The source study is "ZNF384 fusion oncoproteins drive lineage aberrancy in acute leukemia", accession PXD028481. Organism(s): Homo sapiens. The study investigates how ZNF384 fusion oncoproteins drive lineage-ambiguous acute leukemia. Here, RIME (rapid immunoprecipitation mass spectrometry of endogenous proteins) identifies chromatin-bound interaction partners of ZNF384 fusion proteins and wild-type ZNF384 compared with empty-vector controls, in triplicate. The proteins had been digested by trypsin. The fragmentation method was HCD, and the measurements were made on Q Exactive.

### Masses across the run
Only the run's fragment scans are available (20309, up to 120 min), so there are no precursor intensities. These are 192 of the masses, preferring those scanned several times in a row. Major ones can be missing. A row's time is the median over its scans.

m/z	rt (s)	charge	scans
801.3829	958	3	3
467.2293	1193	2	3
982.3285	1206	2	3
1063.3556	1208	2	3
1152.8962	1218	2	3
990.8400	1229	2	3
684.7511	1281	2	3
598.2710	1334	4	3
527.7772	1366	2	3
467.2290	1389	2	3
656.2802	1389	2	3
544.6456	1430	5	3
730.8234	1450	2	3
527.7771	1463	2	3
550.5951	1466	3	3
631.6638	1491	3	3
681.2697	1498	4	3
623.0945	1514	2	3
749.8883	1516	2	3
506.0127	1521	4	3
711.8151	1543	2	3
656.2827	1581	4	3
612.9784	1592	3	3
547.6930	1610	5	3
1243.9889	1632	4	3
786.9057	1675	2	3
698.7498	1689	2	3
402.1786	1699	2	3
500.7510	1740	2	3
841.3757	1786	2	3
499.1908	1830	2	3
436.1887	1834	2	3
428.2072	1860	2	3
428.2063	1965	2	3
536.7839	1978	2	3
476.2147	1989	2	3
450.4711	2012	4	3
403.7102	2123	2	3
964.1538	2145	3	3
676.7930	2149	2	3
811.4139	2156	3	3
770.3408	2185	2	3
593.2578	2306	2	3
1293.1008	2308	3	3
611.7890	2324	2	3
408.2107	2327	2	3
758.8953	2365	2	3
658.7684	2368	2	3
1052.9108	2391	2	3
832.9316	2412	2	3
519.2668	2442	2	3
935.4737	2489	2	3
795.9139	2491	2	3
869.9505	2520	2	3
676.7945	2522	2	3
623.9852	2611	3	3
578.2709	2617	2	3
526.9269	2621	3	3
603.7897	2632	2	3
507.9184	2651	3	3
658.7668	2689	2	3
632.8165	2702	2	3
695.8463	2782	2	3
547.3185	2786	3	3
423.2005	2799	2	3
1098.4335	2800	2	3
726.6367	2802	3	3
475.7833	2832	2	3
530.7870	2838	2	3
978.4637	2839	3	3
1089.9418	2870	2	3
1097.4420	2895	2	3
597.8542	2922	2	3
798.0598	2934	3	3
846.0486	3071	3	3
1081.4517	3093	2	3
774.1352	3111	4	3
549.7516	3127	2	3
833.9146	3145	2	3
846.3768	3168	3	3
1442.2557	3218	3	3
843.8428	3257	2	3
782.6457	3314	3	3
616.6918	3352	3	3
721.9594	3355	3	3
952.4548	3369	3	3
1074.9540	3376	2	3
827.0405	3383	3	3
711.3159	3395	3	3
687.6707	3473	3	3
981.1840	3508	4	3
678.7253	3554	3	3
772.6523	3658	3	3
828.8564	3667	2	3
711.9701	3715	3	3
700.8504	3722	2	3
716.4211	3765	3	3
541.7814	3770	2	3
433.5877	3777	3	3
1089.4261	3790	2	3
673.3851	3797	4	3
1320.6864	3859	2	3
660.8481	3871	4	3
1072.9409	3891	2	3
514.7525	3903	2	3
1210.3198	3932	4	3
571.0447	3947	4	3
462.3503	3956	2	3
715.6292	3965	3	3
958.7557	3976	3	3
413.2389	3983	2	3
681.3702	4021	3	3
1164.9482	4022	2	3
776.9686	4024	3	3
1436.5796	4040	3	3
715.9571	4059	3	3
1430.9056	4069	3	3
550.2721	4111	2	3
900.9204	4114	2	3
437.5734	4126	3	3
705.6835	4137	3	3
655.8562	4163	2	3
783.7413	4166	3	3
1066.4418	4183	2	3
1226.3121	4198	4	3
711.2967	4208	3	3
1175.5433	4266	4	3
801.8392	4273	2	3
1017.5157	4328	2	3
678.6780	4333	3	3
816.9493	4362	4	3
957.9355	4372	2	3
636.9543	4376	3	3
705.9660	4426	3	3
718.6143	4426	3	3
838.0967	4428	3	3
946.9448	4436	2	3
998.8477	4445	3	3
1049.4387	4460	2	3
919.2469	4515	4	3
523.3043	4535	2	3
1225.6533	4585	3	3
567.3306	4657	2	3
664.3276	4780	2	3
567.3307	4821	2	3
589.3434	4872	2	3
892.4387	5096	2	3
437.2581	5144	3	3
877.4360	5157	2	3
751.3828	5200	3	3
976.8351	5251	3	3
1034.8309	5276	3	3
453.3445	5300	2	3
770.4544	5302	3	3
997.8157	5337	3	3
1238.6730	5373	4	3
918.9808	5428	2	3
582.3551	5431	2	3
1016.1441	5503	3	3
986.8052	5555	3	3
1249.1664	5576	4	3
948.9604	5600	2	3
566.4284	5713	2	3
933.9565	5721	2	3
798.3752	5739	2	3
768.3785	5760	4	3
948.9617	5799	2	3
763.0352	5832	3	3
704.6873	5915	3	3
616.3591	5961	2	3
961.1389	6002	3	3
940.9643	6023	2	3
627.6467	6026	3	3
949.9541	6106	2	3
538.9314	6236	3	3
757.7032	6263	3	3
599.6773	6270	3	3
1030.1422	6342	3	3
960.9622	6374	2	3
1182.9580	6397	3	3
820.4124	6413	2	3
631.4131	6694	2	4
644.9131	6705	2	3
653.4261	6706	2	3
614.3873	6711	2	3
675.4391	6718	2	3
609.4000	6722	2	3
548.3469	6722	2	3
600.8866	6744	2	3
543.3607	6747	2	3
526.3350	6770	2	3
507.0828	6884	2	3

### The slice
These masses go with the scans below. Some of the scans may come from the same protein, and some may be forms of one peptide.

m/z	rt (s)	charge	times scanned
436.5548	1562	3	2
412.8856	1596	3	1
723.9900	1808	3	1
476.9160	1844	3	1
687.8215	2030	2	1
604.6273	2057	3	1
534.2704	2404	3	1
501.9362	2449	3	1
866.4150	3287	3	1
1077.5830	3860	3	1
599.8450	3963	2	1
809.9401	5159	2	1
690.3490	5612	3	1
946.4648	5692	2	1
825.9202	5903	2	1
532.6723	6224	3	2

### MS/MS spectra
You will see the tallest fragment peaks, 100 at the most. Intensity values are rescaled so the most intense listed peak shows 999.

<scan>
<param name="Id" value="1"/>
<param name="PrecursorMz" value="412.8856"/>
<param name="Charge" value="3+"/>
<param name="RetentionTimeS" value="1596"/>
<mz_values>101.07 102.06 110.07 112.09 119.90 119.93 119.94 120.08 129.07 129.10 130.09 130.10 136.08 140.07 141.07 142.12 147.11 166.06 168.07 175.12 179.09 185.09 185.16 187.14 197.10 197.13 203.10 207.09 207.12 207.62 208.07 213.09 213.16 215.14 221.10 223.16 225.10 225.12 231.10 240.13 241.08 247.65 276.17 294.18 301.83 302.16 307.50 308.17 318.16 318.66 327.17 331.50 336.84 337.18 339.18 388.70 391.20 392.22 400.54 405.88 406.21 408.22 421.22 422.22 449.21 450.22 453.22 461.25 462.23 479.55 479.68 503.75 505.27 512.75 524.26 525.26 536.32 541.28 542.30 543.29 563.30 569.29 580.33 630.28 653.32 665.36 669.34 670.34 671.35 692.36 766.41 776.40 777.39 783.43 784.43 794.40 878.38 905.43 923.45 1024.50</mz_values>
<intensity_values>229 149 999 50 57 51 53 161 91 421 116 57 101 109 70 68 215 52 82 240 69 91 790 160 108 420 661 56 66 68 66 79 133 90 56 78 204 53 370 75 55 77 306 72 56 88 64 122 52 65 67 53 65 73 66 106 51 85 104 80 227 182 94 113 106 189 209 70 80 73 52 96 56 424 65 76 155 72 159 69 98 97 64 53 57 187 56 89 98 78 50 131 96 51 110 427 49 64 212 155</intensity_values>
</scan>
Best match: VITEEEKNFK, probability 99%
Protein: Large ribosomal subunit protein eL13 (RPL13, P26373)
Peak identities: 185.16: a2 | 794.40: y6 | 512.75: y8²⁺ | 129.10: y1-H2O | 406.21: b7-H2O²⁺ | 147.11: y1 | 923.45: y7 | 453.22: y7-H2O²⁺ | 665.36: y5 | 408.22: y3 | 120.08: immonium F | 1024.50: y8 | 536.32: y4 | 102.06: immonium E | 213.16: b2 | 776.40: y6-H2O | 130.09: y1-NH3 | 388.70: y6-H2O²⁺ | 569.29: y9²⁺ | 503.75: y8-H2O²⁺ | 777.39: y6-NH3 | 462.23: y7²⁺ | 294.18: y2 | 905.43: y7-H2O | 391.20: y3-NH3

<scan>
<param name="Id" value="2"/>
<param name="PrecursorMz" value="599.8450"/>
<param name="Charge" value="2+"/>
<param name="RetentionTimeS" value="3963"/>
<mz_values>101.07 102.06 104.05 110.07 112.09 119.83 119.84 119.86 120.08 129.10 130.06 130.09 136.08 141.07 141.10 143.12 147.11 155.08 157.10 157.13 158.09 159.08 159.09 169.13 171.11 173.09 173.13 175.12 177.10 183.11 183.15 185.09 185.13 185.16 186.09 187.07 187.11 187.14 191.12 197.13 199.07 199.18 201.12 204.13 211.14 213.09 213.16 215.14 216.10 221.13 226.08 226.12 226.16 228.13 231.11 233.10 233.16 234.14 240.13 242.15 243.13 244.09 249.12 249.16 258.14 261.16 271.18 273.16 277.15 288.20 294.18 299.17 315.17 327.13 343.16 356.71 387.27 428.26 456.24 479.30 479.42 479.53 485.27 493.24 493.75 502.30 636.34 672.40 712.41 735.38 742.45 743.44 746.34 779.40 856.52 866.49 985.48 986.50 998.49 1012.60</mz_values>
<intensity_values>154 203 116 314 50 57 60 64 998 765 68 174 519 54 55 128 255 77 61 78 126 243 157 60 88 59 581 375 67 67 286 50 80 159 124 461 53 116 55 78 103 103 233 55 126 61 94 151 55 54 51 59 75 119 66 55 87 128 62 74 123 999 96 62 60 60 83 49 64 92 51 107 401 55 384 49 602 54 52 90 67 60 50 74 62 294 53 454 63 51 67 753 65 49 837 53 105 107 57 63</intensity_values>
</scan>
Best match: DAGVIAGLN[+0.9840]VLR, probability 99%
Protein: Heat shock 70 kDa protein 1A (HSPA1A, P0DMV8) (or a close relative)
Peak identities: 244.09: b3 | 856.52: y8 | 743.44: y7 | 387.27: y3 | 187.07: b2 | 672.40: y6 | 315.17: a4 | 343.16: b4 | 175.12: y1 | 502.30: y4 | 159.08: a2 | 158.09: y1-NH3 | 228.13: internal-AGV | 288.20: y2 | 271.18: y2-NH3 | 242.15: internal-IAG | 216.10: a3 | 456.24: b5 | 226.08: b3-H2O | 112.09: immonium R-NH3

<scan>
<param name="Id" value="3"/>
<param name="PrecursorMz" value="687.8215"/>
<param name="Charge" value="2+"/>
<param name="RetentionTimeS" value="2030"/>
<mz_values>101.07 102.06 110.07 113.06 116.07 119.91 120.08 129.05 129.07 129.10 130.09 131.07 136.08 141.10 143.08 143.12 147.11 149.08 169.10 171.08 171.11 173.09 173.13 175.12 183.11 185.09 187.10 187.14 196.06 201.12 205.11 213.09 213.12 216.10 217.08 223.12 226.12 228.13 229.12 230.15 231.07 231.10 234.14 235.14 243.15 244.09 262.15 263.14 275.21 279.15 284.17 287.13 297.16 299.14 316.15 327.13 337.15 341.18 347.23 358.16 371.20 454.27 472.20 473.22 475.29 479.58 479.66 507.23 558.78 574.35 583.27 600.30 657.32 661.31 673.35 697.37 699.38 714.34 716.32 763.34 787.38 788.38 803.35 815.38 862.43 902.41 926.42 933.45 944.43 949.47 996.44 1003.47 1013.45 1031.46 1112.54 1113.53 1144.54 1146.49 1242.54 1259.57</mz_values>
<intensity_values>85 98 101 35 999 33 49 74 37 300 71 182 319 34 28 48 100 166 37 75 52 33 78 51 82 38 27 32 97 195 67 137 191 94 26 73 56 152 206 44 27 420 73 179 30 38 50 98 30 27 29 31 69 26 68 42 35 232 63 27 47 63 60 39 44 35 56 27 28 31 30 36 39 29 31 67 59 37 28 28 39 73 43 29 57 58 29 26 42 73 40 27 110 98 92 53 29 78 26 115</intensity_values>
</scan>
Best match: LDENKGGTESLDP, probability 99%
Protein: Chromatin assembly factor 1 subunit B (CHAF1B, Q13112)
Peak identities: 116.07: y1 | 231.10: y2 | 229.12: b2 | 201.12: a2 | 213.09: y2-H2O | 1259.57: b12 | 1013.45: b10-H2O | 1031.46: b10 | 102.06: immonium E | 216.10: internal-GGT | 316.15: internal-SLD | 472.20: b4 | 944.43: b9 | 657.32: b6 | 714.34: b7 | 600.30: b5 | 583.27: b5-NH3 | 243.15: internal-KGG | 815.38: b8 | 1144.54: b11 | 926.42: b9-H2O | 661.31: y6 | 358.16: b3 | 507.23: b10-H2O²⁺ | 1003.47: a10 | 1242.54: b12-NH3

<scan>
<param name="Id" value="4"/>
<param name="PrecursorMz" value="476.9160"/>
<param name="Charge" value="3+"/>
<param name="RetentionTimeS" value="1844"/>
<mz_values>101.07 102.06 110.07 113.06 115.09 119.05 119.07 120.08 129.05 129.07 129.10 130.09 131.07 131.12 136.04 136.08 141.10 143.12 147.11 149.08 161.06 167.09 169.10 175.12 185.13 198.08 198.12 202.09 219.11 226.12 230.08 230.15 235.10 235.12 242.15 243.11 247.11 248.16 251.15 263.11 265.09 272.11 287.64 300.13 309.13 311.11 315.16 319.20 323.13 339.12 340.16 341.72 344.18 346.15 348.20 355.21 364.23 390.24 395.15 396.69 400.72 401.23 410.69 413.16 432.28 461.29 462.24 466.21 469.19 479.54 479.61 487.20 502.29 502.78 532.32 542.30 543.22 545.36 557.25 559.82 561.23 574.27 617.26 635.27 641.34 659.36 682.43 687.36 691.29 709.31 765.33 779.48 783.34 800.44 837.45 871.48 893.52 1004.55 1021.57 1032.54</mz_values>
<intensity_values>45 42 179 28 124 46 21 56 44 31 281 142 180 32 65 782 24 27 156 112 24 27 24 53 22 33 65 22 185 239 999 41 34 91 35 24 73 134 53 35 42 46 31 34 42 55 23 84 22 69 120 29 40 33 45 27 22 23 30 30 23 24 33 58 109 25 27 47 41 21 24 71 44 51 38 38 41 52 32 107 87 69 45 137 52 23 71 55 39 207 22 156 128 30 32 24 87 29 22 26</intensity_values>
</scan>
Best match: YM[+15.9949]PQNPHIIATK, probability 99%
Protein: Histone-binding protein RBBP7 (RBBP7, Q16576)
Peak identities: 136.08: immonium Y | 129.10: y1-H2O | 110.07: immonium H | 147.11: y1 | 779.48: y7 | 130.09: y1-NH3 | 248.16: y2 | 340.16: internal-PQN | 432.28: y4 | 559.82: y10²⁺ | 893.52: y8 | 319.20: y3 | 247.11: b2-CH4SO | 682.43: y6 | 487.20: internal-M[+15.9949]PQN | 574.27: internal-PQNPH | 687.36: internal-PQNPHI | 311.11: b2 | 545.36: y5 | 502.78: y9-NH3²⁺ | 348.20: internal-PHI | 101.07: immonium Q | 502.29: y9-H2O²⁺ | 230.15: y2-H2O | 532.32: internal-PHIIA | 1004.55: y9-NH3 | 341.72: y6²⁺ | 462.24: internal-NPHI | 461.29: internal-PHII | 390.24: y7²⁺ | 364.23: internal-HII | 1021.57: y9

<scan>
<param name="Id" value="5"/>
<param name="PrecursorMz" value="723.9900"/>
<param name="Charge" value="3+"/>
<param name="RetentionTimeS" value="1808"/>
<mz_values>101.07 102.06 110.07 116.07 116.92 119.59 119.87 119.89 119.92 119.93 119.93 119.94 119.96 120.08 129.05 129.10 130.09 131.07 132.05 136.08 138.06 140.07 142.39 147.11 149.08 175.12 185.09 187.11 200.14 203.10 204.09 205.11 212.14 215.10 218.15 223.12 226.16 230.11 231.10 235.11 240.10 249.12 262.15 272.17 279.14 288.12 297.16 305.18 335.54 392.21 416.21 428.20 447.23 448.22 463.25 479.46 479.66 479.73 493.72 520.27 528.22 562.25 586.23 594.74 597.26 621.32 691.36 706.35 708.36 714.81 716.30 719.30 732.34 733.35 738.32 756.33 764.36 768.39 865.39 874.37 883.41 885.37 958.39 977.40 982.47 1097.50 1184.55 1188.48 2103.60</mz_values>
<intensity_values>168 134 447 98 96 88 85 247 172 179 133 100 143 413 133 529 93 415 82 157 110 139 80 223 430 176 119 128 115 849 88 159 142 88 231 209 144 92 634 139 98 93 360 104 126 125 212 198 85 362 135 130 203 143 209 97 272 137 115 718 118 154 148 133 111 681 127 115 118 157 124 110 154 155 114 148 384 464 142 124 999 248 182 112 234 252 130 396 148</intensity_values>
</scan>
Best match: TEGTAHSSNTSDVDFTGASSAK, probability 99%
Protein: Metal-response element-binding transcription factor 2 (MTF2, Q9Y483)
Peak identities: 883.41: y9 | 203.10: a2 | 520.27: y6 | 621.32: y7 | 231.10: b2 | 129.10: y1-H2O | 768.39: y8 | 110.07: immonium H | 120.08: immonium F | 1188.48: b12 | 392.21: y4 | 1097.50: y11 | 885.37: b9 | 982.47: y10 | 218.15: y2 | 147.11: y1 | 463.25: y5 | 305.18: y3 | 586.23: b12-NH3²⁺ | 102.06: immonium E | 594.74: b12²⁺ | 1184.55: y12 | 187.11: internal-DV-CO | 288.12: b3 | 528.22: b11-H2O²⁺ | 200.14: y2-H2O | 493.72: b10²⁺ | 597.26: b6 | 130.09: y1-NH3 | 249.12: internal-FT | 230.11: internal-GTA | 215.10: internal-DV

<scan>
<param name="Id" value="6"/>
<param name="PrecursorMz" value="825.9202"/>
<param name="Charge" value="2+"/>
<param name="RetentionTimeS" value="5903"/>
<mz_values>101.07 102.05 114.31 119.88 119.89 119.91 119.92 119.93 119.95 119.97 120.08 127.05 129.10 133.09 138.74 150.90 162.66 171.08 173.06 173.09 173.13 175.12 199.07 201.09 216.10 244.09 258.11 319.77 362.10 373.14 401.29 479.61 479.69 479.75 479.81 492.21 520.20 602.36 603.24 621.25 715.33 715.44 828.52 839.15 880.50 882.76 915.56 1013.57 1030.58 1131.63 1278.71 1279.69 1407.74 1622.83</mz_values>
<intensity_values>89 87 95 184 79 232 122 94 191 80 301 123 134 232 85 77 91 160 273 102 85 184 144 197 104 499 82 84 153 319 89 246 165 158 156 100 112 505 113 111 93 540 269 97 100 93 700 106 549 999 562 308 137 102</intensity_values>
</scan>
Best match: N[+0.9840]GAEFTDSLISNLLR, probability 98%
Protein: ATP-dependent RNA helicase DHX8 (DHX8, Q14562)
Peak identities: 1131.63: y10 | 915.56: y8 | 1278.71: y11 | 1030.58: y9 | 715.44: y6 | 602.36: y5 | 244.09: b3 | 373.14: b4 | 120.08: immonium F | 173.06: b2 | 828.52: y7 | 201.09: internal-AE | 175.12: y1 | 1407.74: y12 | 603.24: b6-H2O | 520.20: b5 | 621.25: b6 | 1013.57: y9-NH3 | 216.10: a3 | 173.09: internal-AE-CO | 492.21: a5 | 401.29: y3 | 102.05: immonium E | 258.11: internal-GAE

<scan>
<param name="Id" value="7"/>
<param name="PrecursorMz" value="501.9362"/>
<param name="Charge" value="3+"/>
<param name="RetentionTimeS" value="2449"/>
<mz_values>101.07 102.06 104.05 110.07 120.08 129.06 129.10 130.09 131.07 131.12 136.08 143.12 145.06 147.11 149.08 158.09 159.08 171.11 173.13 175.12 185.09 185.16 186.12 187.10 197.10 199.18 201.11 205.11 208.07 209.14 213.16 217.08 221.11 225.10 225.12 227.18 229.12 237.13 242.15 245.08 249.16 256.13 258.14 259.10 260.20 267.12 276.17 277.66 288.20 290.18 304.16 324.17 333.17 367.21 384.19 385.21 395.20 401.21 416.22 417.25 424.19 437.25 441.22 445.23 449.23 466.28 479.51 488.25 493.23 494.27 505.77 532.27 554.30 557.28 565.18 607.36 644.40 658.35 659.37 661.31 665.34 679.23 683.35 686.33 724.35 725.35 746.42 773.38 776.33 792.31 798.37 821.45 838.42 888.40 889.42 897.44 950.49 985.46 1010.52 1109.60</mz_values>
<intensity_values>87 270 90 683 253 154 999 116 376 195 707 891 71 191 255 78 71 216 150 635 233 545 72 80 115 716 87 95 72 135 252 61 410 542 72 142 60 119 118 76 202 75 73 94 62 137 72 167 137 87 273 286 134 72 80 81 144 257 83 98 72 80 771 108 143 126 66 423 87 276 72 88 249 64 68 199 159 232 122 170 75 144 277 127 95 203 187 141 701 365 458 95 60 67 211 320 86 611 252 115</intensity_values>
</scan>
Best match: GISHVIVDEIHER, probability 99%
Protein: ATP-dependent RNA helicase A (DHX9, Q08211)
Peak identities: 143.12: a2 | 441.22: y3 | 110.07: immonium H | 175.12: y1 | 798.37: y6 | 221.11: y3²⁺ | 897.44: y7 | 324.17: internal-SHV | 683.35: y5 | 494.27: b5 | 304.16: y2 | 102.06: immonium E | 1010.52: y8 | 554.30: y4 | 171.11: b2 | 607.36: b6 | 277.66: y4²⁺ | 395.20: b4 | 449.23: y7²⁺ | 333.17: y5-H2O²⁺ | 1109.60: y9 | 445.23: y11³⁺ | 821.45: b8 | 950.49: b9 | 416.22: y10³⁺ | 437.25: internal-ISHV | 158.09: y1-NH3 | 665.34: b12²⁺ | 258.14: b3 | 367.21: a4 | 505.77: y8²⁺ | 424.19: y3-NH3

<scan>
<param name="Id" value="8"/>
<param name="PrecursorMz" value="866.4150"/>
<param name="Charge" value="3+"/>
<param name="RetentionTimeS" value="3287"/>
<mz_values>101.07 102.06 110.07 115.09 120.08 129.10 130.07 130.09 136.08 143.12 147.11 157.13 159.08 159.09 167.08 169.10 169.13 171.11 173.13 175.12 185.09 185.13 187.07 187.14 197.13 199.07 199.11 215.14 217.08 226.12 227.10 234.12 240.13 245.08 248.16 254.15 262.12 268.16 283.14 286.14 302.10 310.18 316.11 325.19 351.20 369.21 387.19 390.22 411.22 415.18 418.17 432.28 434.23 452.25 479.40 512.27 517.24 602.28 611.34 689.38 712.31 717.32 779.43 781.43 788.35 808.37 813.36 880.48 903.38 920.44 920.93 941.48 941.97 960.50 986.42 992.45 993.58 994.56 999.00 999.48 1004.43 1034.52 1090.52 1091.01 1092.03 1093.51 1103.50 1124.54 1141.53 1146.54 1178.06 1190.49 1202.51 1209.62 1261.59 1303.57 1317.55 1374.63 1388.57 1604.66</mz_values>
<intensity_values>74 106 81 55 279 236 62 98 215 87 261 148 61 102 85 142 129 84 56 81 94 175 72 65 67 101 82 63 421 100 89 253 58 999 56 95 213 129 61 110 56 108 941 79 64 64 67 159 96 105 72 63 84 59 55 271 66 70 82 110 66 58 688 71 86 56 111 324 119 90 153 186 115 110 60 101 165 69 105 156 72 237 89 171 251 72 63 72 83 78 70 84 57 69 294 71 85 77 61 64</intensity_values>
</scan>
Best match: NFSSVAASSGNTTLNGEDGVEQTAIK, probability 60% or another sequence or form, probability 40%
Protein: Zinc finger MIZ domain-containing protein 1 (ZMIZ1, Q9ULJ6), if the peptide is right
Peak identities: 120.08: immonium F | 147.11: y1 | 234.12: a2 | 129.10: y1-H2O | 262.12: b2 | 689.38: y6 | 960.50: y9 | 102.06: immonium E | 130.09: y1-NH3 | 101.07: immonium Q | 418.17: b4-H2O | 517.24: b5-H2O | 432.28: y4

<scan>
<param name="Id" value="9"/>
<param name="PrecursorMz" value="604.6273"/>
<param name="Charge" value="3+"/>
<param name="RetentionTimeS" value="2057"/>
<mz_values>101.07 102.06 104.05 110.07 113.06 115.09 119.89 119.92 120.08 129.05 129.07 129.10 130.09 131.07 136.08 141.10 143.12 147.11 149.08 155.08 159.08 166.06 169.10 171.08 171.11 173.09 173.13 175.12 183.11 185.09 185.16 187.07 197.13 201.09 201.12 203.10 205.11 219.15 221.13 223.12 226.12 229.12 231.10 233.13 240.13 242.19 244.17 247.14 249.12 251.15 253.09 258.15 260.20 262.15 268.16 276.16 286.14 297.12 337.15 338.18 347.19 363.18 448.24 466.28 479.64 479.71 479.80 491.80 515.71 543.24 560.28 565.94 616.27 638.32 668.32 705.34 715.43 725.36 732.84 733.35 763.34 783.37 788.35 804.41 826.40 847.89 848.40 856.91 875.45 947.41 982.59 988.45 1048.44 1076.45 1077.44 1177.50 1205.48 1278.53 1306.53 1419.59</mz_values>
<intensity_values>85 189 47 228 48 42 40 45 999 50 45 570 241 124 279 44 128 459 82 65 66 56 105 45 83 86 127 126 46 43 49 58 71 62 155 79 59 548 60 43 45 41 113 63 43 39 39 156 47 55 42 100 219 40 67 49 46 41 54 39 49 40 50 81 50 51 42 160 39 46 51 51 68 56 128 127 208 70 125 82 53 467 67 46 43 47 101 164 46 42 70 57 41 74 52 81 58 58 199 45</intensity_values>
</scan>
Best match: VFTESEDRTASAEEIK, probability 90%
Protein: Phospholipase A-2-activating protein (PLAA, Q9Y263)
Peak identities: 120.08: immonium F | 129.10: y1-H2O | 219.15: a2 | 783.37: y14²⁺ | 147.11: y1 | 130.09: y1-NH3 | 260.20: y2 | 102.06: immonium E | 856.91: y15²⁺ | 247.14: b2 | 668.32: y12²⁺ | 732.84: y13²⁺ | 560.28: y10²⁺ | 847.89: y15-H2O²⁺ | 947.41: b8-NH3 | 242.19: y2-H2O

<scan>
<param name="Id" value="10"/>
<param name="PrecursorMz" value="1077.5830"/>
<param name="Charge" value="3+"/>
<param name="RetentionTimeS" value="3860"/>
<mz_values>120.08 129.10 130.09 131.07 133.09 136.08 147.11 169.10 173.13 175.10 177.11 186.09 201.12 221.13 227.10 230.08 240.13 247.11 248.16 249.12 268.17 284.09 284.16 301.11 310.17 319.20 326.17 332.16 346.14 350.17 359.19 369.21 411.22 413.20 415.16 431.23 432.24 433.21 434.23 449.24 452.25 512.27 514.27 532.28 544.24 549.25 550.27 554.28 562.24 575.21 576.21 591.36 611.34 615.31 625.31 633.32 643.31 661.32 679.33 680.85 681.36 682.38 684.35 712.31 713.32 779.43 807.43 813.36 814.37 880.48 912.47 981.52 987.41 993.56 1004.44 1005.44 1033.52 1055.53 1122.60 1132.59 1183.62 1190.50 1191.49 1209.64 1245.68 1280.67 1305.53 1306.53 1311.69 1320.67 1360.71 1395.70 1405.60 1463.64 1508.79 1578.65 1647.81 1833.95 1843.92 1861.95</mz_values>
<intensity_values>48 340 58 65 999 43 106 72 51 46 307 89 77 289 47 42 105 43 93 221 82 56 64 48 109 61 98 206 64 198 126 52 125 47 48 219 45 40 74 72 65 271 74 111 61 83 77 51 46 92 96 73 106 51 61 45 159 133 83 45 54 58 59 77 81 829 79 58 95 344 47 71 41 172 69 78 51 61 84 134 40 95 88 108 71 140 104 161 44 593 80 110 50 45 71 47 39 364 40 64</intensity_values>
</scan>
Best match: unknown

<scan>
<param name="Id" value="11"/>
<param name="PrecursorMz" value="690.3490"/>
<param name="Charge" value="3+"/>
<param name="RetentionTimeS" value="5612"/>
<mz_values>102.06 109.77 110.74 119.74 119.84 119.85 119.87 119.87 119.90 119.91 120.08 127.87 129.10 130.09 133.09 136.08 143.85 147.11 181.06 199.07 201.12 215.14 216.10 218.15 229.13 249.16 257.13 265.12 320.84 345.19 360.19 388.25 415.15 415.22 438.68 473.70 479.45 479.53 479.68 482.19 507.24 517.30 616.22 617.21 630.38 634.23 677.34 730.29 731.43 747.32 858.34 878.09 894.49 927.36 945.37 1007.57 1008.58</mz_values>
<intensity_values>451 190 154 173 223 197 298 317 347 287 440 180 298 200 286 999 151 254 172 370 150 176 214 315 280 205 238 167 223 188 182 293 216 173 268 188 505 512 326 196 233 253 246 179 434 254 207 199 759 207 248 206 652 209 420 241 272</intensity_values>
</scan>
Best match: QSSESDIESVIYTIEAVAK, probability 99%
Protein: HMG box transcription factor BBX (BBX, Q8WY36)
Peak identities: 136.08: immonium Y | 731.43: y7 | 894.49: y8 | 102.06: immonium E | 630.38: y6 | 945.37: b9-H2O | 199.07: b2-NH3 | 218.15: y2 | 129.10: y1-H2O | 388.25: y4 | 1008.58: y9+i | 147.11: y1 | 634.23: b6 | 517.30: y5 | 858.34: b8-H2O | 616.22: b6-H2O | 1007.57: y9 | 507.24: internal-YTIE | 415.15: b4-NH3 | 216.10: b2 | 747.32: b7 | 130.09: y1-NH3 | 730.29: b7-NH3 | 617.21: b6-NH3 | 215.14: internal-TI | 415.22: internal-TIEA | 265.12: internal-YT | 201.12: y2-NH3

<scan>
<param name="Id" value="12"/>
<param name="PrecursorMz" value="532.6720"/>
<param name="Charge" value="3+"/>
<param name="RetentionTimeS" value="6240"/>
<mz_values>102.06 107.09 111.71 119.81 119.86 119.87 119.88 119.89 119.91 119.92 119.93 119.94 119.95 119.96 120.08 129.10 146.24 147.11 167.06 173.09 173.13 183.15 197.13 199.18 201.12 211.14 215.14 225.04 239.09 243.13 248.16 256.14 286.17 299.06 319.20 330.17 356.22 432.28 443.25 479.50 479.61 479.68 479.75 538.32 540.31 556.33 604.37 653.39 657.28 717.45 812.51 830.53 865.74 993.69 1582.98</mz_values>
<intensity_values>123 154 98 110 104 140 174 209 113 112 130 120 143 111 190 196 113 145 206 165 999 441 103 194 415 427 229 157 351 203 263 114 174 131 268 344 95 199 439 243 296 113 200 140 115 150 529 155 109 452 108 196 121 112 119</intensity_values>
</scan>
Best match: SLELLPIILTALATK, probability 99%
Protein: Fanconi anemia group I protein (FANCI, Q9NVI1)
Peak identities: 173.13: a2 | 604.37: y6 | 717.45: y7 | 183.15: internal-LP-CO | 443.25: b4 | 211.14: internal-LP | 201.12: b2 | 330.17: b3 | 319.20: y3 | 248.16: y2 | 215.14: internal-LT | 243.13: internal-LE | 432.28: y4 | 129.10: y1-H2O | 830.53: y8 | 286.17: internal-LTA | 173.09: internal-TA | 653.39: b6 | 556.33: b5 | 147.11: y1 | 538.32: b5-H2O | 102.06: immonium E | 812.51: y8-H2O | 197.13: internal-LT-H2O | 356.22: internal-LEL

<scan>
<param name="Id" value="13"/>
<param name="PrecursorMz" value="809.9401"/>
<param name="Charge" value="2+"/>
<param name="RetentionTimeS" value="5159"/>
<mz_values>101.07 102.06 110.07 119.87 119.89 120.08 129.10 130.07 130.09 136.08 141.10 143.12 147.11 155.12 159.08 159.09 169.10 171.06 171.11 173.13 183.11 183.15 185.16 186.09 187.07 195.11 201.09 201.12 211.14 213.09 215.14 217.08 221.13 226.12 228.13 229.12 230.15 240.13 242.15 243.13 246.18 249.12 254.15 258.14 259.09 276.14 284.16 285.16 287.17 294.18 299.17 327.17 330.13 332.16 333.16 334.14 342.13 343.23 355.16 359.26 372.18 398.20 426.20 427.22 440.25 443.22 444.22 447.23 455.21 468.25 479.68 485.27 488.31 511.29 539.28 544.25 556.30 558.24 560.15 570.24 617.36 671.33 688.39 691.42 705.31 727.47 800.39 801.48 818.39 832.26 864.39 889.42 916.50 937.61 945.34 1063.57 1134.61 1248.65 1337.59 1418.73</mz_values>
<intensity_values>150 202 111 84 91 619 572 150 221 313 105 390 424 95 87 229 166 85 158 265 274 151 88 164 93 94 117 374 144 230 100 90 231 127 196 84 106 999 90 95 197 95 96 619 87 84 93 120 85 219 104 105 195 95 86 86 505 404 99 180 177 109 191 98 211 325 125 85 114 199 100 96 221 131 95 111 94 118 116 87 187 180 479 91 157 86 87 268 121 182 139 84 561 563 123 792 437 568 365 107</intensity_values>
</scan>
Best match: LSGLNAFDIAEELVK, probability 99%
Protein: Methyl-CpG-binding domain protein 3 (MBD3, O95983)
Peak identities: 240.13: b3-H2O | 1063.57: y9 | 120.08: immonium F | 258.14: b3 | 129.10: y1-H2O | 1248.65: y11 | 916.50: y8 | 688.39: y6 | 1134.61: y10 | 147.11: y1 | 143.12: internal-GL-CO | 201.12: b2 | 183.11: b2-H2O | 801.48: y7 | 173.13: a2 | 488.31: y4 | 130.09: y1-NH3 | 102.06: immonium E | 468.25: b5-NH3 | 246.18: y2 | 228.13: internal-LN | 330.13: internal-AEE | 359.26: y3 | 186.09: internal-NA | 171.11: internal-GL | 285.16: internal-GLN | 201.09: internal-AE | 230.15: a3 | 299.17: internal-LNA | 215.14: internal-EL-CO | 485.27: b5 | 539.28: b6-NH3 | 243.13: internal-EL | 556.30: b6 | 800.39: b8-H2O | 259.09: internal-EE | 333.16: internal-NAF | 334.14: internal-AFD | 229.12: internal-DI

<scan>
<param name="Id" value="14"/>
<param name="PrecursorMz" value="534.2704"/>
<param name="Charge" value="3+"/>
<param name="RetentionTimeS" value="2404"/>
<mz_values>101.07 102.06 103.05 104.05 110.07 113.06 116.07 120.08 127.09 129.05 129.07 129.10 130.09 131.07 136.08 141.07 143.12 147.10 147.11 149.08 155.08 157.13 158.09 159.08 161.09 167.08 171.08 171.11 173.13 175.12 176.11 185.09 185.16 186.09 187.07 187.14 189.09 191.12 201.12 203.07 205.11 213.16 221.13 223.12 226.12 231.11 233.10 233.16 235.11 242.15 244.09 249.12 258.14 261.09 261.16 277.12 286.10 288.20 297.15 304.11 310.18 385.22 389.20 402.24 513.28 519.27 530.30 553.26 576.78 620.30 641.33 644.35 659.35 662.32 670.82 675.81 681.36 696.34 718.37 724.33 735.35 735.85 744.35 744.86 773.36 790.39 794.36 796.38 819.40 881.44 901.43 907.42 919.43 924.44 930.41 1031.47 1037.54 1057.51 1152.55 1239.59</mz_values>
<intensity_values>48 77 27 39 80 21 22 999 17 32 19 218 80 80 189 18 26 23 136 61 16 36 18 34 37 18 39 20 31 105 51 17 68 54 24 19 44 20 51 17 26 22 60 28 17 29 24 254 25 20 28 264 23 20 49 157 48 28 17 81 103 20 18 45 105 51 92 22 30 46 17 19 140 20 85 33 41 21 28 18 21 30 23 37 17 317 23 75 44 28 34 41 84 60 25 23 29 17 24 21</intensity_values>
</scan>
Best match: LFTSDLQDKNEYK, probability 99%
Protein: Nucleoporin Nup37 (NUP37, Q8NFH4)
Peak identities: 120.08: immonium F | 249.12: internal-FT | 233.16: a2 | 129.10: y1-H2O | 136.08: immonium Y | 147.11: y1 | 310.18: y2 | 670.82: y11²⁺ | 304.11: internal-TSD | 130.09: y1-NH3 | 102.06: immonium E | 796.38: y6 | 221.13: internal-FT-CO | 924.44: y7 | 519.27: y8²⁺ | 261.16: b2 | 101.07: immonium Q | 286.10: internal-TSD-H2O | 620.30: y10²⁺ | 189.09: internal-TS | 681.36: y5 | 907.42: y7-NH3 | 171.08: internal-TS-H2O | 161.09: internal-TS-CO | 744.86: y12²⁺+i | 735.85: y12-H2O²⁺+i | 576.78: y9²⁺ | 231.11: internal-FT-H2O | 244.09: internal-QD | 1152.55: y9 | 744.35: y12²⁺ | 553.26: y4 | 735.35: y12-H2O²⁺ | 1239.59: y10 | 242.15: internal-LQ | 203.07: internal-SD

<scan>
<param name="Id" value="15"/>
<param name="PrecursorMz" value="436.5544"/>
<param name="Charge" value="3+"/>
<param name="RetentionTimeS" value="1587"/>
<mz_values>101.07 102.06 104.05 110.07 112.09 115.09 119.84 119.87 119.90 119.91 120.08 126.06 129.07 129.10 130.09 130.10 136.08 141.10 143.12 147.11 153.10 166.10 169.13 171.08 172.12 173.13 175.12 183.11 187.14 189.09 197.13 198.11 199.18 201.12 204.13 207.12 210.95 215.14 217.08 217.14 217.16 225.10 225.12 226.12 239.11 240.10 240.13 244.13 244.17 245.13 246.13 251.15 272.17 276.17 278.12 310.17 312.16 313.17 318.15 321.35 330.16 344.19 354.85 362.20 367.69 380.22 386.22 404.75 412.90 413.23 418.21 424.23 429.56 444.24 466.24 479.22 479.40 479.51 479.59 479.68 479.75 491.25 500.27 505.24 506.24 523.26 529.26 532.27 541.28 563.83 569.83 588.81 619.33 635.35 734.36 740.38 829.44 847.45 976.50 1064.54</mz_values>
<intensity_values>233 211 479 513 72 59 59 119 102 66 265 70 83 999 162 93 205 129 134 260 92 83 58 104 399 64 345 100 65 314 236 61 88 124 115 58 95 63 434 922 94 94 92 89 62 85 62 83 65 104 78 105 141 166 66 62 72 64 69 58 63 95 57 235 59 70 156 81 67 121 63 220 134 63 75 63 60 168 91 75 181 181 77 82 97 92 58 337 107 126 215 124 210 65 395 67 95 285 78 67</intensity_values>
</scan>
Best match: MISEIDKEGTGK, probability 99%
Protein: Centrin-2 (CETN2, P41208)
Peak identities: 129.10: y1-H2O | 217.14: a2 | 104.05: immonium M | 734.36: y7 | 532.27: y10²⁺ | 847.45: y8 | 147.11: y1 | 362.20: y4 | 424.23: y8²⁺ | 102.06: immonium E | 619.33: y6 | 479.75: y9-H2O²⁺ | 491.25: y5 | 130.09: y1-NH3 | 588.81: y11²⁺ | 204.13: y2 | 245.13: b2 | 829.44: y8-H2O | 344.19: y4-H2O | 523.26: y10-H2O²⁺ | 246.13: y5²⁺ | 976.50: y9 | 312.16: internal-ISE-H2O | 330.16: internal-ISE | 310.17: y6²⁺ | 367.69: y7²⁺

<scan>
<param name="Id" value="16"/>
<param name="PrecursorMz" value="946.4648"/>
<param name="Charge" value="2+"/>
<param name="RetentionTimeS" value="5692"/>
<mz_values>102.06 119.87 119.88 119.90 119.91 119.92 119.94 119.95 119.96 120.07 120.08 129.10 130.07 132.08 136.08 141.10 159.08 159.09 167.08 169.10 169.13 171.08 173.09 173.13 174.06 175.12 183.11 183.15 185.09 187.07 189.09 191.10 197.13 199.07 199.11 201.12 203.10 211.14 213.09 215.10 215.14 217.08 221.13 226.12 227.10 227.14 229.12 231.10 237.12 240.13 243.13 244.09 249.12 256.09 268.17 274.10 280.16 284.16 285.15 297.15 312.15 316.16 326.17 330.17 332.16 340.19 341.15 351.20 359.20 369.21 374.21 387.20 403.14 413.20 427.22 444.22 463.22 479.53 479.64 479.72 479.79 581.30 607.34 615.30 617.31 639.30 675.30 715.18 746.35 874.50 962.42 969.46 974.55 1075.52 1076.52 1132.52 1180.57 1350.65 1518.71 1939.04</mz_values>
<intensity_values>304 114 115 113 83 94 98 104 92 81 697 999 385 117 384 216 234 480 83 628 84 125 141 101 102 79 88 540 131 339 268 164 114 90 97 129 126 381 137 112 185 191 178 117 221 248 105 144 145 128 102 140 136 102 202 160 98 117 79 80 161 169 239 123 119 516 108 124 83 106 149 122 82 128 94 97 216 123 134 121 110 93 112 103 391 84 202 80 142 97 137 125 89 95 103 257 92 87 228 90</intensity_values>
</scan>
Best match: [+42.0106]-ALFPAFAGLSEAPDGGSSR, probability 99%
Protein: Nuclear exosome regulator NRDE2 (NRDE2, Q9H7Z3)
Peak identities: 120.08: immonium F | 102.06: immonium E | 1132.52: y12 | 227.14: b2 | 1518.71: y16 | 463.22: y5 | 675.30: y7 | 374.21: b3 | 746.35: y8 | 962.42: y10 | 332.16: y3-NH3 | 1076.52: y11+i | 1075.52: y11 | 1350.65: y14 | 175.12: y1

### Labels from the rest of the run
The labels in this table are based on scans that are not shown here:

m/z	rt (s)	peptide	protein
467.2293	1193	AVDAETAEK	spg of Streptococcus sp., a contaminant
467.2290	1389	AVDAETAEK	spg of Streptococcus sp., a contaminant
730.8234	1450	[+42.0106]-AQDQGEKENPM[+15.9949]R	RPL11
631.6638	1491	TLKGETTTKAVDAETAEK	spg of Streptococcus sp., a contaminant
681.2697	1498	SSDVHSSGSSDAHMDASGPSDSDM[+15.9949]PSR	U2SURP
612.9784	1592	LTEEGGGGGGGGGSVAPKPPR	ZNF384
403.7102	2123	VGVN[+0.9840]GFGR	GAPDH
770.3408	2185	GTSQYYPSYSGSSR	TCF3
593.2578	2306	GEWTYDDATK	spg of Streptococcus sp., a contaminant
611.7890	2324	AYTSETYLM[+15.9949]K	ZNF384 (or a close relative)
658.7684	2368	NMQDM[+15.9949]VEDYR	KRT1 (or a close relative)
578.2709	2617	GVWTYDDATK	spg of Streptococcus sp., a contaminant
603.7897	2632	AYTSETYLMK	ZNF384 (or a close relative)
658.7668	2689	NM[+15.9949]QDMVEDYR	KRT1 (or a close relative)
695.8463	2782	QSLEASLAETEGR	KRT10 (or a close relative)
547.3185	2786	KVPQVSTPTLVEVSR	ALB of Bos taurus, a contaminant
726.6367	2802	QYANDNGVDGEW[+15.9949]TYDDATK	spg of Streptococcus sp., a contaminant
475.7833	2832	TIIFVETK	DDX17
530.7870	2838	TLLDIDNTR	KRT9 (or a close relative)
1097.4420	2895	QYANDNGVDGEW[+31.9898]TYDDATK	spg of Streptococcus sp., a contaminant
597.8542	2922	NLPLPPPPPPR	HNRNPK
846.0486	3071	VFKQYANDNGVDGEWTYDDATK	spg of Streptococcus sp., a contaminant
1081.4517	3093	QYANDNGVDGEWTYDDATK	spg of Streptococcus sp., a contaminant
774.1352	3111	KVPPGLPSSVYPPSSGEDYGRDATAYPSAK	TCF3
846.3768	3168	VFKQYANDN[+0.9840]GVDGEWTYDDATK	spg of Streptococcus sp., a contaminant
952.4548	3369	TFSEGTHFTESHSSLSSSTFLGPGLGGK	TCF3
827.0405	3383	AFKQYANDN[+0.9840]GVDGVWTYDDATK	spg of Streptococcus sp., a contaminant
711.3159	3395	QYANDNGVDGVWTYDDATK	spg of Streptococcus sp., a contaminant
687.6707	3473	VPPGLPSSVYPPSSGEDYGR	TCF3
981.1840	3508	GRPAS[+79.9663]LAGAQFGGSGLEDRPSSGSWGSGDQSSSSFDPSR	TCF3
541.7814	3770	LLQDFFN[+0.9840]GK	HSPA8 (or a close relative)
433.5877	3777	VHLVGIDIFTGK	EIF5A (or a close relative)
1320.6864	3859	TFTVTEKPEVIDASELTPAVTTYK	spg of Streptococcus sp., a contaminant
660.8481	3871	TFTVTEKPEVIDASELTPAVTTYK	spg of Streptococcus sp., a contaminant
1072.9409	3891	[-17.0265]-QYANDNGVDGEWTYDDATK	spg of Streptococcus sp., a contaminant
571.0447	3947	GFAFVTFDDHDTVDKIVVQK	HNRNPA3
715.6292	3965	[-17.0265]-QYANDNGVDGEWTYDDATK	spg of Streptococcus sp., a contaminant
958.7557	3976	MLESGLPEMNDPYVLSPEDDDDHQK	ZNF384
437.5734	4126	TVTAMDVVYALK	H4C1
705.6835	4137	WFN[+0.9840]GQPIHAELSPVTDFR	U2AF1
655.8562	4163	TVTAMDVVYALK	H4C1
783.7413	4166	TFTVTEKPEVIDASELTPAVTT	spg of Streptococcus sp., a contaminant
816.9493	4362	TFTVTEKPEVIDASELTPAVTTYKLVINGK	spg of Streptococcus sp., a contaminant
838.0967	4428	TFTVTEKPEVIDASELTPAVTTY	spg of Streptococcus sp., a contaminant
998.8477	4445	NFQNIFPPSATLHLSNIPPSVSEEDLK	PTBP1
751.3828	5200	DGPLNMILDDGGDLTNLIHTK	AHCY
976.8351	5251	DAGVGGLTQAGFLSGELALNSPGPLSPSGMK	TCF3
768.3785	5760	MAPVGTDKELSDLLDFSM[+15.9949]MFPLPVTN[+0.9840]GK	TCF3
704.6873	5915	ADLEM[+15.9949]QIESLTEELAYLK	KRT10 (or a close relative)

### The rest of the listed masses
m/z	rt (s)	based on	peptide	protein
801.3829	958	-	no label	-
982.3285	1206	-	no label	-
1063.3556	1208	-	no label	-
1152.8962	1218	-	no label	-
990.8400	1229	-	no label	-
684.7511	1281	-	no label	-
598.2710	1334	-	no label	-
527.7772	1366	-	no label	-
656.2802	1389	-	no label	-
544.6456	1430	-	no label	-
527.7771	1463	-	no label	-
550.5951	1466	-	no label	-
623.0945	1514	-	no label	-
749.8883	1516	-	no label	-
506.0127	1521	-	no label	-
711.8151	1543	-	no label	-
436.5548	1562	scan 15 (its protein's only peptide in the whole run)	MISEIDKEGTGK	CETN2 (rests on one peptide)
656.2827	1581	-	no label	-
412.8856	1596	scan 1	VITEEEKNFK	RPL13
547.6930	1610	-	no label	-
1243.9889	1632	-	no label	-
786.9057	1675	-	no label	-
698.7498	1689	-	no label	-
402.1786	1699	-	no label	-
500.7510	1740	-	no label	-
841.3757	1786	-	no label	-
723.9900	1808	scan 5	TEGTAHSSNTSDVDFTGASSAK	MTF2
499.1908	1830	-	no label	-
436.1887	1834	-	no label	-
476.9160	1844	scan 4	YM[+15.9949]PQNPHIIATK	RBBP7
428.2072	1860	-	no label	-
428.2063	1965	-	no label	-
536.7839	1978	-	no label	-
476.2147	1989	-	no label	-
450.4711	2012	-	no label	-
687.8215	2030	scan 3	LDENKGGTESLDP	CHAF1B
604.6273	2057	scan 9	VFTESEDRTASAEEIK	PLAA
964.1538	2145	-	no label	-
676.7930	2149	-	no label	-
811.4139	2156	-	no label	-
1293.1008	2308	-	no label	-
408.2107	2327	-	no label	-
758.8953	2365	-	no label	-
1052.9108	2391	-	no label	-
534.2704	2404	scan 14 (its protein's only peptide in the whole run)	LFTSDLQDKNEYK	NUP37 (rests on one peptide)
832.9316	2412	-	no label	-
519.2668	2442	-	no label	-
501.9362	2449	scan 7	GISHVIVDEIHER	DHX9
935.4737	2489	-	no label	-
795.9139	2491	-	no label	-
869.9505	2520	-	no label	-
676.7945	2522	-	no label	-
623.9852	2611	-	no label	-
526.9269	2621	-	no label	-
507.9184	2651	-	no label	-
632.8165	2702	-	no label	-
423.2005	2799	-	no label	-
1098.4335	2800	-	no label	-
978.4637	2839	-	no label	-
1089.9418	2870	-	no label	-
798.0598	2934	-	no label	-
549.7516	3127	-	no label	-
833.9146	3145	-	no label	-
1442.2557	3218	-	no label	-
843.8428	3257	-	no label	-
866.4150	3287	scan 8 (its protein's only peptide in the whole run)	NFSSVAASSGNTTLNGEDGVEQTAIK (uncertain)	ZMIZ1, if the peptide is right (rests on one peptide)
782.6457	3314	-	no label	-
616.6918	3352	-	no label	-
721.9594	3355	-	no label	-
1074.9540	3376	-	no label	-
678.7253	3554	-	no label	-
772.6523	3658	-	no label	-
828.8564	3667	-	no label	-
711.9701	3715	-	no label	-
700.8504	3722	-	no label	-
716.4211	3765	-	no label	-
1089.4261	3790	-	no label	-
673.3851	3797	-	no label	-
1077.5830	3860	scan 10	no label	-
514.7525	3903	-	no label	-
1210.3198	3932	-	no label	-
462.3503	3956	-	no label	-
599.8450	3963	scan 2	DAGVIAGLN[+0.9840]VLR	HSPA1A (or a close relative)
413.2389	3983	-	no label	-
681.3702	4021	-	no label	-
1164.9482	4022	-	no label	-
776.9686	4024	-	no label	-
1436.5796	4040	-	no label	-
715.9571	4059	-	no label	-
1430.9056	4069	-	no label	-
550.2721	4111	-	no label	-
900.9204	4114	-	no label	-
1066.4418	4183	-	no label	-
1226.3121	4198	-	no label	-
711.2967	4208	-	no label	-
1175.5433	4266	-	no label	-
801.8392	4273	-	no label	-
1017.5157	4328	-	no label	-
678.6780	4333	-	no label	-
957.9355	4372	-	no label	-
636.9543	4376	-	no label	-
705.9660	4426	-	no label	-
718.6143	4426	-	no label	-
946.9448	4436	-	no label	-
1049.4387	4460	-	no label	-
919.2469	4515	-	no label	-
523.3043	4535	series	likely a PEG-type polymer or detergent, one of a series 44.026 Da apart in neutral mass	-
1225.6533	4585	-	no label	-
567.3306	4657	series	likely a PEG-type polymer or detergent, one of a series 44.026 Da apart in neutral mass	-
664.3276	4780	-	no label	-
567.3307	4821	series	likely a PEG-type polymer or detergent, one of a series 44.026 Da apart in neutral mass	-
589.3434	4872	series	likely a PEG-type polymer or detergent, one of a series 44.026 Da apart in neutral mass	-
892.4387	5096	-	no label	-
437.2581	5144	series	likely a PEG-type polymer or detergent, one of a series 44.026 Da apart in neutral mass	-
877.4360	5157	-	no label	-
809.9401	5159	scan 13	LSGLNAFDIAEELVK	MBD3
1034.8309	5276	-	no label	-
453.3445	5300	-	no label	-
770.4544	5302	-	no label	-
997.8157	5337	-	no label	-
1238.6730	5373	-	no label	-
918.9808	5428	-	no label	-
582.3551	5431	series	likely a PEG-type polymer or detergent, one of a series 44.026 Da apart in neutral mass	-
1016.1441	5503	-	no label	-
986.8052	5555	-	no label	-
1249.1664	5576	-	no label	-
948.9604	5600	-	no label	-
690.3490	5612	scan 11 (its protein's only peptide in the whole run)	QSSESDIESVIYTIEAVAK	BBX (rests on one peptide)
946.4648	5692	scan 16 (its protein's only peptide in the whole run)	[+42.0106]-ALFPAFAGLSEAPDGGSSR	NRDE2 (rests on one peptide)
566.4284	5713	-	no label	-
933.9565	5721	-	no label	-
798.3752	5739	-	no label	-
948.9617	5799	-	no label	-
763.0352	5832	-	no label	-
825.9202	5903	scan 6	N[+0.9840]GAEFTDSLISNLLR	DHX8
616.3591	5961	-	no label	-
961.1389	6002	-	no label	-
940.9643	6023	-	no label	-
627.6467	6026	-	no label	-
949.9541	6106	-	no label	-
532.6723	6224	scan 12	SLELLPIILTALATK	FANCI
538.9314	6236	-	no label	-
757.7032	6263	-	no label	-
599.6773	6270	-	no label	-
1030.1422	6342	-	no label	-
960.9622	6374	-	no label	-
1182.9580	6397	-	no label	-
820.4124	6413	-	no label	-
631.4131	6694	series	likely a PEG-type polymer or detergent, one of a series 44.026 Da apart in neutral mass	-
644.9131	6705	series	likely a PEG-type polymer or detergent, one of a series 44.026 Da apart in neutral mass	-
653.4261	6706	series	likely a PEG-type polymer or detergent, one of a series 44.026 Da apart in neutral mass	-
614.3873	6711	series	likely a PEG-type polymer or detergent, one of a series 44.026 Da apart in neutral mass	-
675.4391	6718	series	likely a PEG-type polymer or detergent, one of a series 44.026 Da apart in neutral mass	-
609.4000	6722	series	likely a PEG-type polymer or detergent, one of a series 44.026 Da apart in neutral mass	-
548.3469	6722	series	likely a PEG-type polymer or detergent, one of a series 44.026 Da apart in neutral mass	-
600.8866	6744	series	likely a PEG-type polymer or detergent, one of a series 44.026 Da apart in neutral mass	-
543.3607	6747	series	likely a PEG-type polymer or detergent, one of a series 44.026 Da apart in neutral mass	-
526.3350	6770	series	likely a PEG-type polymer or detergent, one of a series 44.026 Da apart in neutral mass	-
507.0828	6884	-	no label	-